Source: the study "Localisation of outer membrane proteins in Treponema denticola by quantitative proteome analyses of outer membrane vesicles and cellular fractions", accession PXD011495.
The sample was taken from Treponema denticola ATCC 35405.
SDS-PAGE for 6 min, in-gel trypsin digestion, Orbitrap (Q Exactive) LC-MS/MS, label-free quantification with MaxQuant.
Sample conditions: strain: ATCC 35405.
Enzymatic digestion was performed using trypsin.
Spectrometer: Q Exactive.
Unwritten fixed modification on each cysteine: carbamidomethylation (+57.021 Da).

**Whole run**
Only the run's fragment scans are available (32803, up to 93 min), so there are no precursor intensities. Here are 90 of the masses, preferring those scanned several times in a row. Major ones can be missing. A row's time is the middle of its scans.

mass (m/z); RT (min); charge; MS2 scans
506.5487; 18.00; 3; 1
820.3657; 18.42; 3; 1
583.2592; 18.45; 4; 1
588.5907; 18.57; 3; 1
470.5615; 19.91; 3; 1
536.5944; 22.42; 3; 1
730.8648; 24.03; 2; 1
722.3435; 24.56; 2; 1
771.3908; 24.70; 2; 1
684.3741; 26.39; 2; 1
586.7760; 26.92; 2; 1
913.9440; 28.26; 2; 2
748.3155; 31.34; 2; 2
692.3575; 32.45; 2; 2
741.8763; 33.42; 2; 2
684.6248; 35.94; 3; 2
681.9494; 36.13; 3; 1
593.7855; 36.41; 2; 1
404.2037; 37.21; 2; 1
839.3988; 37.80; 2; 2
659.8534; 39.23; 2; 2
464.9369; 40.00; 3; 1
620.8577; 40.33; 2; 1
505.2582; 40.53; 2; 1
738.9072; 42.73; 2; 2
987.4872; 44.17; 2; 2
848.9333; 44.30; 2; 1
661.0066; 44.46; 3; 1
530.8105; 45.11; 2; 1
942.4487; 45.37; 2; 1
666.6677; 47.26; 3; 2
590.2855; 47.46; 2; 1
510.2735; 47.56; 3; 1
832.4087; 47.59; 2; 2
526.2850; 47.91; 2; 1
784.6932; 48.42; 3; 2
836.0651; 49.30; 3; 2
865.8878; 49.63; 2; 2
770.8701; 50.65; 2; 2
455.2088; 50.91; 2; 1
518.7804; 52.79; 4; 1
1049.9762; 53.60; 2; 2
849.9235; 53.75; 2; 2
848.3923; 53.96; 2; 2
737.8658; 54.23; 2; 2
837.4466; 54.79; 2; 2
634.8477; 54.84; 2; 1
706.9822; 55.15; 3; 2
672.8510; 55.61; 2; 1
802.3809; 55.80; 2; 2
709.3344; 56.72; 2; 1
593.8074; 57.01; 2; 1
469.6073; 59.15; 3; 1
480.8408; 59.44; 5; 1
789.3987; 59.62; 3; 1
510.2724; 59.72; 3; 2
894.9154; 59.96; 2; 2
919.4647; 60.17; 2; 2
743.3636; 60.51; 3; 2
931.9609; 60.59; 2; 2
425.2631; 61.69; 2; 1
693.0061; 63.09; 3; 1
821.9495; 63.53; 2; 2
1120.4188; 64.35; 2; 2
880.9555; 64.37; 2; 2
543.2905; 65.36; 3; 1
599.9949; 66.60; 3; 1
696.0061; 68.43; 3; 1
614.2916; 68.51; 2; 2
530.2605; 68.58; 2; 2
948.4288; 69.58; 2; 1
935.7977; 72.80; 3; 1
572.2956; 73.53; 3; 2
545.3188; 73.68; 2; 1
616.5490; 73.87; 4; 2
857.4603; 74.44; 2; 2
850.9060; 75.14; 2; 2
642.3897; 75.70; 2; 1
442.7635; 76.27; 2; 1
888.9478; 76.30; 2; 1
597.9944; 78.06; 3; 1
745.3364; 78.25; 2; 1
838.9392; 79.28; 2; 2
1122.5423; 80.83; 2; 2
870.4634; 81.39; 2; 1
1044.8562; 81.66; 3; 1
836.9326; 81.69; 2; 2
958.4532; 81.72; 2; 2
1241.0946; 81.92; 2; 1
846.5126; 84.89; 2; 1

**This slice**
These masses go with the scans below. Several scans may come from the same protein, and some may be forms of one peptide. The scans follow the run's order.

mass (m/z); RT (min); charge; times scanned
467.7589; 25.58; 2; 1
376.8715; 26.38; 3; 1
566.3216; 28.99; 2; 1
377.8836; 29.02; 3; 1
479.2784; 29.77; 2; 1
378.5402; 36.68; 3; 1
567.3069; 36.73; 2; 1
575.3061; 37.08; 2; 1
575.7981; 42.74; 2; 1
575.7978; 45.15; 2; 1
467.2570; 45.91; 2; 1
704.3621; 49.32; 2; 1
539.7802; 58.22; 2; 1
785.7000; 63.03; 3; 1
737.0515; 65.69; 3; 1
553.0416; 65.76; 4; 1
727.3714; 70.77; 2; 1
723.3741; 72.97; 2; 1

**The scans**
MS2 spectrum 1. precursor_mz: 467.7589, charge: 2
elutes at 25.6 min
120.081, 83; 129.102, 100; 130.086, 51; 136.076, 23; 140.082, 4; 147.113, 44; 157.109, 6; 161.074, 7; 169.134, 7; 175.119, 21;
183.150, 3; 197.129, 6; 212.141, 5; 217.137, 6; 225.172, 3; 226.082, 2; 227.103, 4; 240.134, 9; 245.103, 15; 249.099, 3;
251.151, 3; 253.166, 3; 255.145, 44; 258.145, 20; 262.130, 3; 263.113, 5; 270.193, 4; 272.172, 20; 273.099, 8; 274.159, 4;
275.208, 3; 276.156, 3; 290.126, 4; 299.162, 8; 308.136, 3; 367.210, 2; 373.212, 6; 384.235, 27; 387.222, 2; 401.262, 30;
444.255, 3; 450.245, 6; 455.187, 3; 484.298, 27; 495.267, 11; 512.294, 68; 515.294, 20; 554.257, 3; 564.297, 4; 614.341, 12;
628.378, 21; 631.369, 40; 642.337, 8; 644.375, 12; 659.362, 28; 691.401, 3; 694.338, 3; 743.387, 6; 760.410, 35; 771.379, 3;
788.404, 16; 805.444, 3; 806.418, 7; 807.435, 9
Assignments:
147.113 y1 +K
276.156 y2 +E
270.193 b2 +RL
384.235 b3 +N
512.294 b4 +Q
659.362 b5 +F
788.404 b6 +E
129.102 y1-18
130.086 y1-17
258.145 y2-18
253.166 b2-17
367.210 b3-17
495.267 b4-17
642.337 b5-17
771.379 b6-17
484.298 a4
631.369 a5
760.410 a6
120.081 imm. F
ID: RLNQFEK [confident]

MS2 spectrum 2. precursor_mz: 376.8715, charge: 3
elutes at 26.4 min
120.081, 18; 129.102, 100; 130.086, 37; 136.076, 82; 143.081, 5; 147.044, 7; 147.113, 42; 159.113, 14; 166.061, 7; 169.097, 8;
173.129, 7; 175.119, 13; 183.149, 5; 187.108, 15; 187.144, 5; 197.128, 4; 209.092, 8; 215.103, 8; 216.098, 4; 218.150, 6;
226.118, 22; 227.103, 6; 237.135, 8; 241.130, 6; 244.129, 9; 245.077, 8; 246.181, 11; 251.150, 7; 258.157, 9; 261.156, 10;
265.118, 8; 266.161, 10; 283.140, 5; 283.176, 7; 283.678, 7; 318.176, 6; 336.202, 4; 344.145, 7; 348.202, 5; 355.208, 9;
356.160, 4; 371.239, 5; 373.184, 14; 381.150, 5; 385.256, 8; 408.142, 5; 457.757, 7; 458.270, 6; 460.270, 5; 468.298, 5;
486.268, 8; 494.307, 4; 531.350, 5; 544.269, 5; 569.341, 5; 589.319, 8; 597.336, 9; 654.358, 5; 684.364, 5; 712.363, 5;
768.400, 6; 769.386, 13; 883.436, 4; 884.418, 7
Assignments:
147.113 y1 +K
261.156 y2 +N
318.176 y3 +G
544.269 y5 +PE
457.757 y8^2 +TRL
215.103 b2 +VD
129.102 y1-18
130.086 y1-17
244.129 y2-17
187.108 a2
ID: VDTRLPEGNK [confident]

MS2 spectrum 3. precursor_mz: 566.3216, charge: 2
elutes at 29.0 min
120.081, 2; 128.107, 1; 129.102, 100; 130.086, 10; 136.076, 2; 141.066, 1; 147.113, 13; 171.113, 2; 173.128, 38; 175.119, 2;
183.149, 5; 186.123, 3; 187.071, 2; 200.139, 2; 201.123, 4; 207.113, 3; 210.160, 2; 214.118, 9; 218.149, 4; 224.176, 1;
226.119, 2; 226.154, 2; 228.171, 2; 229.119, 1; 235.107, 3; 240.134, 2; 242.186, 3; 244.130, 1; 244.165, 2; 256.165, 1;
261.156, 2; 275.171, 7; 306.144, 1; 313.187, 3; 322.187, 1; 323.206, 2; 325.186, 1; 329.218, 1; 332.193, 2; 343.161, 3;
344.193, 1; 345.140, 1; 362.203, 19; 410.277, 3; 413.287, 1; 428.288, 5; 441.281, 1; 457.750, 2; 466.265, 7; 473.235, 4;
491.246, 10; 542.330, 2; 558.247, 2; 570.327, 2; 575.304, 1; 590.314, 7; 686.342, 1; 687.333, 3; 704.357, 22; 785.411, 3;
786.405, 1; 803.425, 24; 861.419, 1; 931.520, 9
Assignments:
147.113 y1 +K
218.149 y2 +A
275.171 y3 +G
362.203 y4 +S
491.246 y5 +E
590.314 y6 +V
704.357 y7 +N
803.425 y8 +V
931.520 y9 +K
466.265 y9^2
201.123 b2 +SL
329.218 b3 +K
428.288 b4 +V
542.330 b5 +N
457.750 b9^2
129.102 y1-18
130.086 y1-17
200.139 y2-18
344.193 y4-18
473.235 y5-18
686.342 y7-18
687.333 y7-17
785.411 y8-18
786.405 y8-17
410.277 b4-18
173.128 a2
186.123 VN-28 internal
214.118 VN internal
228.171 KV internal
229.119 VE internal
242.186 LK internal
313.187 VNV internal
343.161 NVE internal
345.140 ESGA internal
441.281 KVNV internal
ID: SLKVNVESGAK [confident]

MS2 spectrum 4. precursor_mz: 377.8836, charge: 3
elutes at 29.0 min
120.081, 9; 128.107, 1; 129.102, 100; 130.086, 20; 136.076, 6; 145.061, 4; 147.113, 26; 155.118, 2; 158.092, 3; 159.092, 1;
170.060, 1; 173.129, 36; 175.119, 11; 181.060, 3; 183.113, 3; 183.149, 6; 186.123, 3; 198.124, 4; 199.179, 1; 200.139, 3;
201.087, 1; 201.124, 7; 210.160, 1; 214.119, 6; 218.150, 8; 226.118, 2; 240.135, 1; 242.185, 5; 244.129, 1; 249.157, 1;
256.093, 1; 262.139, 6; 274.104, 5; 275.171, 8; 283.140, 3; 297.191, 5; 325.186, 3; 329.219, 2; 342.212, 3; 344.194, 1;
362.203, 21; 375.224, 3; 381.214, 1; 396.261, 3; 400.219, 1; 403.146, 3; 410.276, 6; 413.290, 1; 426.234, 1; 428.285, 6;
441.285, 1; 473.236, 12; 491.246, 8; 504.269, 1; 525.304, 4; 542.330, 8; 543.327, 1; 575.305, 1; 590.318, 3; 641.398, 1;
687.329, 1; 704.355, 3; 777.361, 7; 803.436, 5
The same neutral mass as scan 3, in a different charge state and at about the same time. The peaks in common include scan 3's b5, y1, y2, y3, y4, y5, y6 and y7.
Assignments:
147.113 y1 +K
218.150 y2 +A
275.171 y3 +G
362.203 y4 +S
491.246 y5 +E
590.318 y6 +V
704.355 y7 +N
201.124 b2 +SL
329.219 b3 +K
428.285 b4 +V
542.330 b5 +N
641.398 b6 +V
129.102 y1-18
130.086 y1-17
200.139 y2-18
344.194 y4-18
473.236 y5-18
687.329 y7-17
183.113 b2-18
410.276 b4-18
525.304 b5-17
173.129 a2
145.061 SG internal
186.123 VN-28 internal
214.119 VN internal
242.185 LK internal
256.093 ESG-18 internal
274.104 ESG internal
342.212 KVN internal
441.285 KVNV internal
ID: SLKVNVESGAK [confident]

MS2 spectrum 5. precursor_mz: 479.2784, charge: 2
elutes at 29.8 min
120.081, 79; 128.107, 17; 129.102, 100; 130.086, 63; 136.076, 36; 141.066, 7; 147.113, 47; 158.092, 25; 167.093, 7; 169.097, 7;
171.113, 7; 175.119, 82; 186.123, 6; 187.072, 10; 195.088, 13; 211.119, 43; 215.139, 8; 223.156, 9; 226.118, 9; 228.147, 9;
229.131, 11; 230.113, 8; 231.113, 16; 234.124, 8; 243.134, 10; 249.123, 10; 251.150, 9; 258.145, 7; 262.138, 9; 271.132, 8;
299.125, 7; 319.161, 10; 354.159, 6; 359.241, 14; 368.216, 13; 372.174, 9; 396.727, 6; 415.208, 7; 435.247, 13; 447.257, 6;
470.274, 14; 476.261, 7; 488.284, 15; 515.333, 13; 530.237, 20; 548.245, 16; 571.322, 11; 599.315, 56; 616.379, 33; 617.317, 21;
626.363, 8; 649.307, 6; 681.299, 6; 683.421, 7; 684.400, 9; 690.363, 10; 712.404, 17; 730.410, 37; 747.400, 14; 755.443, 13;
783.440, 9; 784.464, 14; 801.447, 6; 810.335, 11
Assignments:
175.119 y1 +R
359.241 y3 +IA
488.284 y4 +E
617.317 y5 +E
730.410 y6 +L
228.147 b2 +AR
470.274 b4 +LE
599.315 b5 +E
712.404 b6 +I
783.440 b7 +A
158.092 y1-17
229.131 y2-17
435.247 y7-17^2
211.119 b2-17
571.322 a5
684.400 a6
755.443 a7
372.174 LEE internal
ID: ARLEEIAR [confident]

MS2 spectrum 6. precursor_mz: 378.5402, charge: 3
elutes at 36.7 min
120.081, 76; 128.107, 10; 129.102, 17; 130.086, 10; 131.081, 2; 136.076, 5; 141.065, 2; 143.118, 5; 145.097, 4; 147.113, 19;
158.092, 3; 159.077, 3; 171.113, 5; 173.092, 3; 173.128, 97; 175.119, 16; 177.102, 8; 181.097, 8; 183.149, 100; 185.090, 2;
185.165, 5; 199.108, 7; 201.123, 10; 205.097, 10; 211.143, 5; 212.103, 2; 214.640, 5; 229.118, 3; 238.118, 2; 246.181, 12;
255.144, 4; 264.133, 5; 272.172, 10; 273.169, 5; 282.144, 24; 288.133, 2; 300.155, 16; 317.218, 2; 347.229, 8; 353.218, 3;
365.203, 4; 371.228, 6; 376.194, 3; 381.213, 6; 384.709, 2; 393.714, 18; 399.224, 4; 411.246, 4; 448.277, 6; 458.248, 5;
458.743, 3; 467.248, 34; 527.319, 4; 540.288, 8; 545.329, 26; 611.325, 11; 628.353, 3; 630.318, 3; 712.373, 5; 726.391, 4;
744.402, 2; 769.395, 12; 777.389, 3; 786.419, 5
Assignments:
175.119 y1 +R
272.172 y2 +P
214.640 y3^2 +R
628.353 y5 +AE
365.203 y6^2 +T
786.419 y7 +G
393.714 y7^2
467.248 y8^2 +F
201.123 b2 +SI
158.092 y1-17
255.144 y2-17
411.246 y3-17
540.288 y4-17
611.325 y5-17
712.373 y6-17
769.395 y7-17
384.709 y7-18^2
458.248 y8-18^2
173.128 a2
131.081 GT-28 internal
141.065 GT-18 internal
145.097 TA-28 internal
159.077 GT internal
173.092 TA internal
177.102 FG-28 internal
205.097 FG internal
120.081 imm. F
ID: SIFGTAERPR [confident]

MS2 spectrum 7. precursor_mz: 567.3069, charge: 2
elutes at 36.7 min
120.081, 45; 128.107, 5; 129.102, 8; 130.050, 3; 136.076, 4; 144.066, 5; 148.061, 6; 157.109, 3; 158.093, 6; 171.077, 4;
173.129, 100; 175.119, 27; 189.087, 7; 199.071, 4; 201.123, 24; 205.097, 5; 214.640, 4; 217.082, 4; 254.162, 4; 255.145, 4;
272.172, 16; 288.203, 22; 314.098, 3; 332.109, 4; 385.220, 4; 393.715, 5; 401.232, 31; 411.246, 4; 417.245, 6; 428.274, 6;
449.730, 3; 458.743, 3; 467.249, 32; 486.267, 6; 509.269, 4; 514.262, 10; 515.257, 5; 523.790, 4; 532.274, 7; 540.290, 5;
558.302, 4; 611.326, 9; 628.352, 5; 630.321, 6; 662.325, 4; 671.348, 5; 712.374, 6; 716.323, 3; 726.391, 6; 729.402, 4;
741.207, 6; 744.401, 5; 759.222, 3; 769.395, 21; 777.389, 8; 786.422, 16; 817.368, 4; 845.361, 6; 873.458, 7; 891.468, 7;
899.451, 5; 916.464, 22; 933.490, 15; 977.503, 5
The same neutral mass as scan 6, in a different charge state and at about the same time. The peaks in common include scan 6's b2, y1, y2, y5, y7, y7^2 and y8^2.
Assignments:
175.119 y1 +R
272.172 y2 +P
428.274 y3 +R
628.352 y5 +AE
729.402 y6 +T
786.422 y7 +G
393.715 y7^2
933.490 y8 +F
467.249 y8^2
523.790 y9^2 +I
201.123 b2 +SI
157.109 y1-18
158.093 y1-17
254.162 y2-18
255.145 y2-17
411.246 y3-17
540.290 y4-17
611.326 y5-17
712.374 y6-17
769.395 y7-17
916.464 y8-17
173.129 a2
558.302 precursor-18^2
205.097 FG internal
120.081 imm. F
ID: SIFGTAERPR [confident]

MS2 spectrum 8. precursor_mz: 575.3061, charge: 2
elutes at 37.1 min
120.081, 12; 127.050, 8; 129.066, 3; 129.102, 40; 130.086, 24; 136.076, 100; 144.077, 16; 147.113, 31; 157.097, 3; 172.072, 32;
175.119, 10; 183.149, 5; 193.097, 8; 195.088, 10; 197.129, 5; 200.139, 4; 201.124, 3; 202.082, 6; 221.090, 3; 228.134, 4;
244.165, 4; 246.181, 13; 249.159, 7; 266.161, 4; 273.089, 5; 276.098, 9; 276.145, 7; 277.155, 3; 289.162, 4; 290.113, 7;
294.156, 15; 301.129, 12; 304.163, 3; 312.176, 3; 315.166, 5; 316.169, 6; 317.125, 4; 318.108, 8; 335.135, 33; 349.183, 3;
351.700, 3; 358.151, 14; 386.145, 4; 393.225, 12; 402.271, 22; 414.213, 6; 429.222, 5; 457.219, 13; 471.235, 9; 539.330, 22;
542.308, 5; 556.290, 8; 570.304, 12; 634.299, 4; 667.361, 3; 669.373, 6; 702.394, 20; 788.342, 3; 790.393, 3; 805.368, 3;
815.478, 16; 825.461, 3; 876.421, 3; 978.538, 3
Assignments:
147.113 y1 +K
246.181 y2 +V
402.271 y4 +GV
539.330 y5 +H
702.394 y6 +Y
351.700 y6^2
815.478 y7 +L
978.538 y8 +Y
172.072 b2 +NG
335.135 b3 +Y
805.368 b7
129.102 y1-18
130.086 y1-17
317.125 b3-18
318.108 b3-17
788.342 b7-17
144.077 a2
157.097 GV internal
193.097 GY-28 internal
195.088 HG internal
221.090 GY internal
249.159 YL-28 internal
277.155 YL internal
294.156 HGV internal
301.129 YH internal
358.151 YHG internal
393.225 HGVV internal
414.213 LYH internal
457.219 YHGV internal
471.235 LYHG internal
136.076 imm. Y
ID: NGYLYHGVVK [confident]

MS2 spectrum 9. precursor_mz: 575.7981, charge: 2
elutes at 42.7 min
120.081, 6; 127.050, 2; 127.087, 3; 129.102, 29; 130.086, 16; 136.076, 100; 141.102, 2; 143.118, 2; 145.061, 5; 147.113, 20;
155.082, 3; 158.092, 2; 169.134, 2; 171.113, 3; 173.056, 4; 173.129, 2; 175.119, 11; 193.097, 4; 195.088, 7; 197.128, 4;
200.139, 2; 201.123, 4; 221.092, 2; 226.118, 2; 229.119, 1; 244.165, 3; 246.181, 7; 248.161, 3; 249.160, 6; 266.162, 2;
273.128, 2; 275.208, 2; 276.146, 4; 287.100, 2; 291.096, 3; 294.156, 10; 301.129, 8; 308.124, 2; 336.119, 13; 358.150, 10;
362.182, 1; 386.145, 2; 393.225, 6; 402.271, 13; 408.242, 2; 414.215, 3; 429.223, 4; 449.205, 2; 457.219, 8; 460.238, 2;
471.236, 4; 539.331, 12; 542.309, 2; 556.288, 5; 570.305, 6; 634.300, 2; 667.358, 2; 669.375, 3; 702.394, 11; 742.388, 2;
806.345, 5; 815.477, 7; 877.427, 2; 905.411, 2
Compared with scan 8, this peptide measures about 0.98 Da heavier. The peaks in common include scan 8's y1, y2, y4, y5, y6 and y7. Shifted by that mass: that scan's b2 to 173.056, b3 to 336.119, b7 to 806.345.
Assignments:
147.113 y1 +K
246.181 y2 +V
402.271 y4 +GV
539.331 y5 +H
702.394 y6 +Y
815.477 y7 +L
408.242 y7^2
173.056 b2 +N[Deamidated]G
336.119 b3 +Y
449.205 b4 +L
806.345 b7 +YHG
905.411 b8 +V
129.102 y1-18
130.086 y1-17
145.061 a2
308.124 a3
193.097 GY-28 internal
195.088 HG internal
221.092 GY internal
294.156 HGV internal
301.129 YH internal
358.150 YHG internal
393.225 HGVV internal
414.215 LYH internal
457.219 YHGV internal
471.236 LYHG internal
136.076 imm. Y
ID: N[Deamidated]GYLYHGVVK [confident]

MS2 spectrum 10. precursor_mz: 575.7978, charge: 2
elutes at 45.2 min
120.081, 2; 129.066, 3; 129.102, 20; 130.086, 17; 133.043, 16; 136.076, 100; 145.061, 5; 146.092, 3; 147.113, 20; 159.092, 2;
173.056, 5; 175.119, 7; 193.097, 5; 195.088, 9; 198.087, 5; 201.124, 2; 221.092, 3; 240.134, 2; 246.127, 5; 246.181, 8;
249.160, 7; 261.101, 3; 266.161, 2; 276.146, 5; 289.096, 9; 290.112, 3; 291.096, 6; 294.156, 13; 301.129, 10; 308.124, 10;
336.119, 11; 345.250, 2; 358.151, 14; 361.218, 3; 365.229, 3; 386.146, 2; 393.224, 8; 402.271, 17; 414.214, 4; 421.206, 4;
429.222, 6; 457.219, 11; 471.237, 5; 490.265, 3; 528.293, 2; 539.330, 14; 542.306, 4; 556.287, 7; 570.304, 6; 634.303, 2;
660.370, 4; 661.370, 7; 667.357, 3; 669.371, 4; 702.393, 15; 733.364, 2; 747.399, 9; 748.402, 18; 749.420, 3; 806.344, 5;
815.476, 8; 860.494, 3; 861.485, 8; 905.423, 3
The same precursor as scan 9, but 2 min later. The peaks in common include scan 9's b7, b8, y1, y2, y4, y5, y6 and y7.
Assignments:
147.113 y1 +K
246.181 y2 +V
345.250 y3 +V
402.271 y4 +G
539.330 y5 +H
702.393 y6 +Y
815.476 y7 +L
173.056 b2 +N[Deamidated]G
336.119 b3 +Y
806.344 b7
905.423 b8 +V
129.102 y1-18
130.086 y1-17
145.061 a2
308.124 a3
193.097 GY-28 internal
195.088 HG internal
221.092 GY internal
294.156 HGV internal
301.129 YH internal
358.151 YHG internal
393.224 HGVV internal
414.214 LYH internal
457.219 YHGV internal
471.237 LYHG internal
136.076 imm. Y
ID: N[Deamidated]GYLYHGVVK [confident]

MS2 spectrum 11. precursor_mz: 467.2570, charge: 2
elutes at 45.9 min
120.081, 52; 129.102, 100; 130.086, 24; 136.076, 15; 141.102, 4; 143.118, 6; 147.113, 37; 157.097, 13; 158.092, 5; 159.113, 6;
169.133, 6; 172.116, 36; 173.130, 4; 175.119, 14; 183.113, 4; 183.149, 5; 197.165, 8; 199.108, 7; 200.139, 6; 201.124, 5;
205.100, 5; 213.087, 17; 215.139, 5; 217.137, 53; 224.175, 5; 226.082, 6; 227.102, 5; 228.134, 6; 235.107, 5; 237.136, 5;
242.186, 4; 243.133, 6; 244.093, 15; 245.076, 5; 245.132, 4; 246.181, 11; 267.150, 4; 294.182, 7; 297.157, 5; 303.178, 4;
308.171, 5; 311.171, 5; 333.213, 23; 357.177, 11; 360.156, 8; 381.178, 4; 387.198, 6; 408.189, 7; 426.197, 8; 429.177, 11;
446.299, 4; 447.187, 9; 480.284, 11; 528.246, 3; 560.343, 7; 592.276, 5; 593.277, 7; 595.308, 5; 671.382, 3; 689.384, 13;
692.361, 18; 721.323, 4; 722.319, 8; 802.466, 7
Assignments:
147.113 y1 +K
246.181 y2 +V
333.213 y3 +S
446.299 y4 +I
560.343 y5 +N
689.384 y6 +E
802.466 y7 +L
245.132 b2 +ML
129.102 y1-18
130.086 y1-17
215.139 y4-17^2
217.137 a2
357.177 LEN internal
ID: MLENISVK [confident]

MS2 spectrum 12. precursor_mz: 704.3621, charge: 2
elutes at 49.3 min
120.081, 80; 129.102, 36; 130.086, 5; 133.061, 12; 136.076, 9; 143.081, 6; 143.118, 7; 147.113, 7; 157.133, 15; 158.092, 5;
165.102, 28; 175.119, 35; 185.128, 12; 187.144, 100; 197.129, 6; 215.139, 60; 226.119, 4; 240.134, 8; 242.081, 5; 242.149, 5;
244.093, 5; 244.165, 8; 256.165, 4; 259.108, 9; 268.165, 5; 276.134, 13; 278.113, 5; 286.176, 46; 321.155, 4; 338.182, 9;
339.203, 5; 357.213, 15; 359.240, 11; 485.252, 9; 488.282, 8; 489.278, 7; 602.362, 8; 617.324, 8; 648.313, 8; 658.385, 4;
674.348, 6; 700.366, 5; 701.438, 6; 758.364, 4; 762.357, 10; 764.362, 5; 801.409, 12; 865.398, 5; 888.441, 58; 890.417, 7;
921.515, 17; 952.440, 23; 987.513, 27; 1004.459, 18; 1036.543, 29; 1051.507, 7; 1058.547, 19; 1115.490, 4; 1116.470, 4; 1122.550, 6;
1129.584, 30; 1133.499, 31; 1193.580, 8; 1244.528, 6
Assignments:
175.119 y1 +R
359.240 y3 +AL
488.282 y4 +E
617.324 y5 +E
764.362 y6 +M[Oxidation]
952.440 y8 +ST
1051.507 y9 +V
1122.550 y10 +A
1193.580 y11 +A
215.139 b2 +TL
286.176 b3 +A
357.213 b4 +A
158.092 y1-17
700.366 y6-64
801.409 y7-64
888.441 y8-64
987.513 y9-64
1058.547 y10-64
1129.584 y11-64
197.129 b2-18
268.165 b3-18
339.203 b4-18
187.144 a2
242.149 AAV internal
256.165 LAA internal
ID: TLAAVSTM[Oxidation]EEALR [confident]
Another precursor seems to contribute: FQENQNYFYR, charge 2, m/z 704.82; its peaks: b2 276.134, y2 338.182, y3 485.252, y4 648.313, y5 762.357, y6 890.417, y7 1004.459, y8 1133.499

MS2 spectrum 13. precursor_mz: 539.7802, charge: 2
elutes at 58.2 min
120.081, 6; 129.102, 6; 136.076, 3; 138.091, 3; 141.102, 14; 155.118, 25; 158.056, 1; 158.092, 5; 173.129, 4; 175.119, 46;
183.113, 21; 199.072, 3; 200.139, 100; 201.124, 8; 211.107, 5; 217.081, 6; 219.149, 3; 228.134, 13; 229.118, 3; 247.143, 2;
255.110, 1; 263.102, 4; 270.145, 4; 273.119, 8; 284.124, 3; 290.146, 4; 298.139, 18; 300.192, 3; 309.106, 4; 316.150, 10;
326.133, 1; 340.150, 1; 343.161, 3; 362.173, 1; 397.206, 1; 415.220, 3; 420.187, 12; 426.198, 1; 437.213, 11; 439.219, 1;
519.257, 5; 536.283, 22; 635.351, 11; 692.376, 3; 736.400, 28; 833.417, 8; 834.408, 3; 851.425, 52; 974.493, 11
Assignments:
175.119 y1 +R
290.146 y2 +D
437.213 y3 +F
536.283 y4 +V
635.351 y5 +V
736.400 y6 +T
851.425 y7 +D
228.134 b2 +NI
343.161 b3 +D
158.092 y1-17
273.119 y2-17
420.187 y3-17
519.257 y4-17
833.417 y7-18
211.107 b2-17
326.133 b3-17
426.198 b4-18
200.139 a2
173.129 TV-28 internal
183.113 TV-18 internal
199.072 DT-18 internal
201.124 TV internal
217.081 DT internal
219.149 VF-28 internal
229.118 ID internal
247.143 VF internal
263.102 FD internal
298.139 DTV-18 internal
300.192 TVV internal
316.150 DTV internal
362.173 VFD internal
415.220 DTVV internal
120.081 imm. F
ID: NIDTVVFDR [confident]

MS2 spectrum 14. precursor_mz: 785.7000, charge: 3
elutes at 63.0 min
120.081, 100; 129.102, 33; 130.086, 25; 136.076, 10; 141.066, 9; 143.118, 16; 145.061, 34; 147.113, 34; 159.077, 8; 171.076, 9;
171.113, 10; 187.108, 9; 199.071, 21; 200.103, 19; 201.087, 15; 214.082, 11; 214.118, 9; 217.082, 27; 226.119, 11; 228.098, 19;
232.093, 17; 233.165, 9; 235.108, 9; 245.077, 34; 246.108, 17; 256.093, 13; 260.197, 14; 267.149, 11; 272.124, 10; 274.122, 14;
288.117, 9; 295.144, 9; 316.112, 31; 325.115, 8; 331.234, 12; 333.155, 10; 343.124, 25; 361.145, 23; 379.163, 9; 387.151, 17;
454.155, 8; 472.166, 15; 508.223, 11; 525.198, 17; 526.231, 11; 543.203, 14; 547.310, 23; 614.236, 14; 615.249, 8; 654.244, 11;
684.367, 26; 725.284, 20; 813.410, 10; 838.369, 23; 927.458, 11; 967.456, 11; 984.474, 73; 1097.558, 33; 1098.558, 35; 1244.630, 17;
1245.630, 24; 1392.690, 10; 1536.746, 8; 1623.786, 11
Assignments:
147.113 y1 +K
260.197 y2 +L
331.234 y3 +A
547.310 y5 +SE
684.367 y6 +H
813.410 y7 +E
927.458 y8 +N
984.474 y9 +G
1097.558 y10 +I
1244.630 y11 +F
145.061 b2 +SG
246.108 b3 +T
129.102 y1-18
130.086 y1-17
967.456 y9-17
228.098 b3-18
343.124 b4-18
472.166 b5-18
543.203 b6-18
614.236 b7-18
141.066 GT-18 internal
143.118 AV-28 internal
159.077 GT internal
171.113 AV internal
187.108 VS internal
199.071 TD-18 internal
201.087 EA internal
214.082 SGS-18 internal
217.082 TD internal
232.093 SGS internal
235.108 SF internal
245.077 DE internal
267.149 FF-28 internal
272.124 EAA internal
288.117 SEA internal
295.144 FF internal
316.112 DEA internal
379.163 SGSF internal
387.151 DEAA internal
120.081 imm. F
1098.558 y10 M+1
1245.630 y11 M+1
ID: SGTDEAAVSGSFFIGNEHSEALK selected as M+2 [fairly confident]

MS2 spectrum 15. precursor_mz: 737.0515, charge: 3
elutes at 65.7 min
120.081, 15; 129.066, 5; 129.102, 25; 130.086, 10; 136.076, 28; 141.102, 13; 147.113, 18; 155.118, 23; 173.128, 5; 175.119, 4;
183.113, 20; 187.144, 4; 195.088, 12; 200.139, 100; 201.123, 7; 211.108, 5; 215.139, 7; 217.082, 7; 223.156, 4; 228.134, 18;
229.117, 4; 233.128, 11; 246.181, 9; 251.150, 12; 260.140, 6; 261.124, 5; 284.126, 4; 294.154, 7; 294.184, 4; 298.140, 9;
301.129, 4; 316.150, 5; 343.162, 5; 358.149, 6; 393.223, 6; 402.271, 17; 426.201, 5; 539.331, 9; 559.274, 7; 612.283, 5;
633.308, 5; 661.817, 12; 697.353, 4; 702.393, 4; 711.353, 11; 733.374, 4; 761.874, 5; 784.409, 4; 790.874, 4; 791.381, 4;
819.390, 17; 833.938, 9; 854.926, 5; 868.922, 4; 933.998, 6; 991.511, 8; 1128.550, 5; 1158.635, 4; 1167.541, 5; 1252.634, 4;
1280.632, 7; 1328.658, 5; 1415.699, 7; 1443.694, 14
Relative to scan 8, the neutral mass is about 1059.54 Da heavier. Recurring here: that scan's y1, y2, y4, y5 and y6.
Assignments:
147.113 y1 +K
246.181 y2 +V
173.128 y3^2 +V
402.271 y4 +G
539.331 y5 +H
702.393 y6 +Y
784.409 y13^2
833.938 y14^2 +V
933.998 y16^2 +TV
991.511 y17^2 +D
228.134 b2 +NI
343.162 b3 +D
129.102 y1-18
130.086 y1-17
211.108 b2-17
426.201 b4-18
200.139 a2
183.113 TV-18 internal
195.088 HG internal
201.123 TV internal
217.082 DT internal
229.117 ID internal
294.154 HGV internal
298.140 DTV-18 internal
301.129 YH internal
316.150 DTV internal
358.149 YHG internal
393.223 HGVV internal
120.081 imm. F
136.076 imm. Y
ID: NIDTVVFDRNGYLYHGVVK [confident]

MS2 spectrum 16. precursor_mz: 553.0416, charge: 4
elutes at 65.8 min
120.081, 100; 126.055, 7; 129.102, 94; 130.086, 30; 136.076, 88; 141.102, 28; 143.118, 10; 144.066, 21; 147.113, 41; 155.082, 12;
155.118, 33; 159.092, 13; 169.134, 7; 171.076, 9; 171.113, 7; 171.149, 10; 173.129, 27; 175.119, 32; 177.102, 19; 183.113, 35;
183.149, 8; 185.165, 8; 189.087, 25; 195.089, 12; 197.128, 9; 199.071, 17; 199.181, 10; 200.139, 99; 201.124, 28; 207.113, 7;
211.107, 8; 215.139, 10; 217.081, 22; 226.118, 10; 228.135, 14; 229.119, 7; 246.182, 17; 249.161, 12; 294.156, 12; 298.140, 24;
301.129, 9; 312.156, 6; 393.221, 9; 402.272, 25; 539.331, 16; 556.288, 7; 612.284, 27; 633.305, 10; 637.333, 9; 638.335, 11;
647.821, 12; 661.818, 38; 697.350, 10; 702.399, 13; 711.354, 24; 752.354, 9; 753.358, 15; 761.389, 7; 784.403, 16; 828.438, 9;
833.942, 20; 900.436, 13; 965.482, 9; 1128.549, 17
Same neutral mass as scan 15, in a different charge state and at about the same time. Shared peaks include scan 15's y1, y2, y3^2, y4, y5, y6, y13^2 and y14^2.
Assignments:
147.113 y1 +K
246.182 y2 +V
173.129 y3^2 +V
402.272 y4 +G
539.331 y5 +H
702.399 y6 +Y
784.403 y13^2
833.942 y14^2 +V
228.135 b2 +NI
129.102 y1-18
130.086 y1-17
211.107 b2-17
200.139 a2
294.156 HGV internal
120.081 imm. F
136.076 imm. Y
ID: NIDTVVFDRNGYLYHGVVK [confident]

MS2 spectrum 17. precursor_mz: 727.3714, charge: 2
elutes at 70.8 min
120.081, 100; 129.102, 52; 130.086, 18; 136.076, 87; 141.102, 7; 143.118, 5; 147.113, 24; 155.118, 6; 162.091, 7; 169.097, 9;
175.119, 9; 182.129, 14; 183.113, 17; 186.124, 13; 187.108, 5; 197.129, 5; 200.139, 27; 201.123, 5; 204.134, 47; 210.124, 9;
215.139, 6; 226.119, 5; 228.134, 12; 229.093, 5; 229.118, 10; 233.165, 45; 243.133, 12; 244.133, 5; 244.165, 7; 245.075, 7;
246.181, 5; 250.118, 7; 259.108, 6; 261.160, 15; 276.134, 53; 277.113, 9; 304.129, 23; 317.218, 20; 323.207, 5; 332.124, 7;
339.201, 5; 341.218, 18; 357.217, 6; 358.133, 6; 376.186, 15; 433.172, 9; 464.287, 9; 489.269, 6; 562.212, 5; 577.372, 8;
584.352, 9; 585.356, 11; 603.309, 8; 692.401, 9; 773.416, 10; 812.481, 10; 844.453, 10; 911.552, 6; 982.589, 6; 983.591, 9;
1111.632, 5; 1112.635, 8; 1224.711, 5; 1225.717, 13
Assignments:
147.113 y1 +K
246.181 y2 +V
489.269 y4 +NE
603.309 y5 +N
773.416 y7 +GI
844.453 y8 +A
261.160 b2 +FL
376.186 b3 +D
129.102 y1-18
130.086 y1-17
357.217 y3-18
233.165 a2
276.134 FAG internal
358.133 NNE internal
120.081 imm. F
ID: FLDSFAGINNEVK [confident]

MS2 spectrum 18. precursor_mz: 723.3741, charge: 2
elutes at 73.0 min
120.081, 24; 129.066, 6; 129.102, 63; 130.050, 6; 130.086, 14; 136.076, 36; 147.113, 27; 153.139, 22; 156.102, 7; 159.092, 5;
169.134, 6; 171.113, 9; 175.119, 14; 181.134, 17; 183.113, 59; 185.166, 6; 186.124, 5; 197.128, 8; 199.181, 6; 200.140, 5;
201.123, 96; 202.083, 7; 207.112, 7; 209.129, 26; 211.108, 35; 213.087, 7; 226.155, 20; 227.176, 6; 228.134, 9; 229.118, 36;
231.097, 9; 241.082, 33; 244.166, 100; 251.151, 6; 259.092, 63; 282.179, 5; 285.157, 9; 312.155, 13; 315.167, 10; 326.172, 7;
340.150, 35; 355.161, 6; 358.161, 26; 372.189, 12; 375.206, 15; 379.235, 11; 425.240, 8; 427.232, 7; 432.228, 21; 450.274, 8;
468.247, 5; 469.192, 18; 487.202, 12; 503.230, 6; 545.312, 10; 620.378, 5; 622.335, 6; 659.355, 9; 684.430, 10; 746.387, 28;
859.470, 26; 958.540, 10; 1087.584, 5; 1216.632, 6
Assignments:
147.113 y1 +K
244.166 y2 +P
375.206 y3 +M
432.228 y4 +G
545.312 y5 +L
659.355 y6 +N
746.387 y7 +S
859.470 y8 +L
958.540 y9 +V
1087.584 y10 +E
1216.632 y11 +E
229.118 b2 +EV
358.161 b3 +E
487.202 b4 +E
129.102 y1-18
130.086 y1-17
226.155 y2-18
211.108 b2-18
340.150 b3-18
469.192 b4-18
201.123 a2
171.113 LG internal
200.140 NL-28 internal
202.083 SN internal
228.134 NL internal
231.097 EE-28 internal
241.082 EE-18 internal
259.092 EE internal
285.157 NLG internal
315.167 LSN internal
372.189 SNLG internal
ID: EVEEVLSNLGMPK selected as M+1 [confident]

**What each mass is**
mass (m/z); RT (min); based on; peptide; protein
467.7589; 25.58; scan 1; RLNQFEK; recN
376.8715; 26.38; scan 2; VDTRLPEGNK; recN
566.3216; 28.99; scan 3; SLKVNVESGAK; rplR
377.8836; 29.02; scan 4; SLKVNVESGAK; rplR
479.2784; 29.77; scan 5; ARLEEIAR; recN
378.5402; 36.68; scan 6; SIFGTAERPR; rplR
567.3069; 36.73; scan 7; SIFGTAERPR; rplR
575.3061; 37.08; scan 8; NGYLYHGVVK; rplR
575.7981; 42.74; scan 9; N[Deamidated]GYLYHGVVK; rplR
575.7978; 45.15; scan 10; N[Deamidated]GYLYHGVVK; rplR
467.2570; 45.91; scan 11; MLENISVK; recN
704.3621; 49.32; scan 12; TLAAVSTM[Oxidation]EEALR; rplR
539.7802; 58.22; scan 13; NIDTVVFDR; rplR
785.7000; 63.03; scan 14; SGTDEAAVSGSFFIGNEHSEALK selected as M+2; recN
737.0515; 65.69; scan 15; NIDTVVFDRNGYLYHGVVK; rplR
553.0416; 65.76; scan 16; NIDTVVFDRNGYLYHGVVK; rplR
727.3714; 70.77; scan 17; FLDSFAGINNEVK; recN
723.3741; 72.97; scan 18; EVEEVLSNLGMPK selected as M+1; recN

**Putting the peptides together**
- Scans 1, 2, 5, 11, 14, 17 and 18: 7 peptides of DNA repair protein RecN (recN, Q73N55). These scans cover residues 1-8, 57-79, 147-159, 218-224, 378-390, 397-406 and 530-537 of its 561 residues.
- Scans 3, 4, 6, 7, 8, 9, 10, 12, 13, 15 and 16: 6 peptides of Large ribosomal subunit protein uL18 (rplR, Q73PL6). These scans cover residues 22-31, 53-76 and 89-107 of its 120 residues.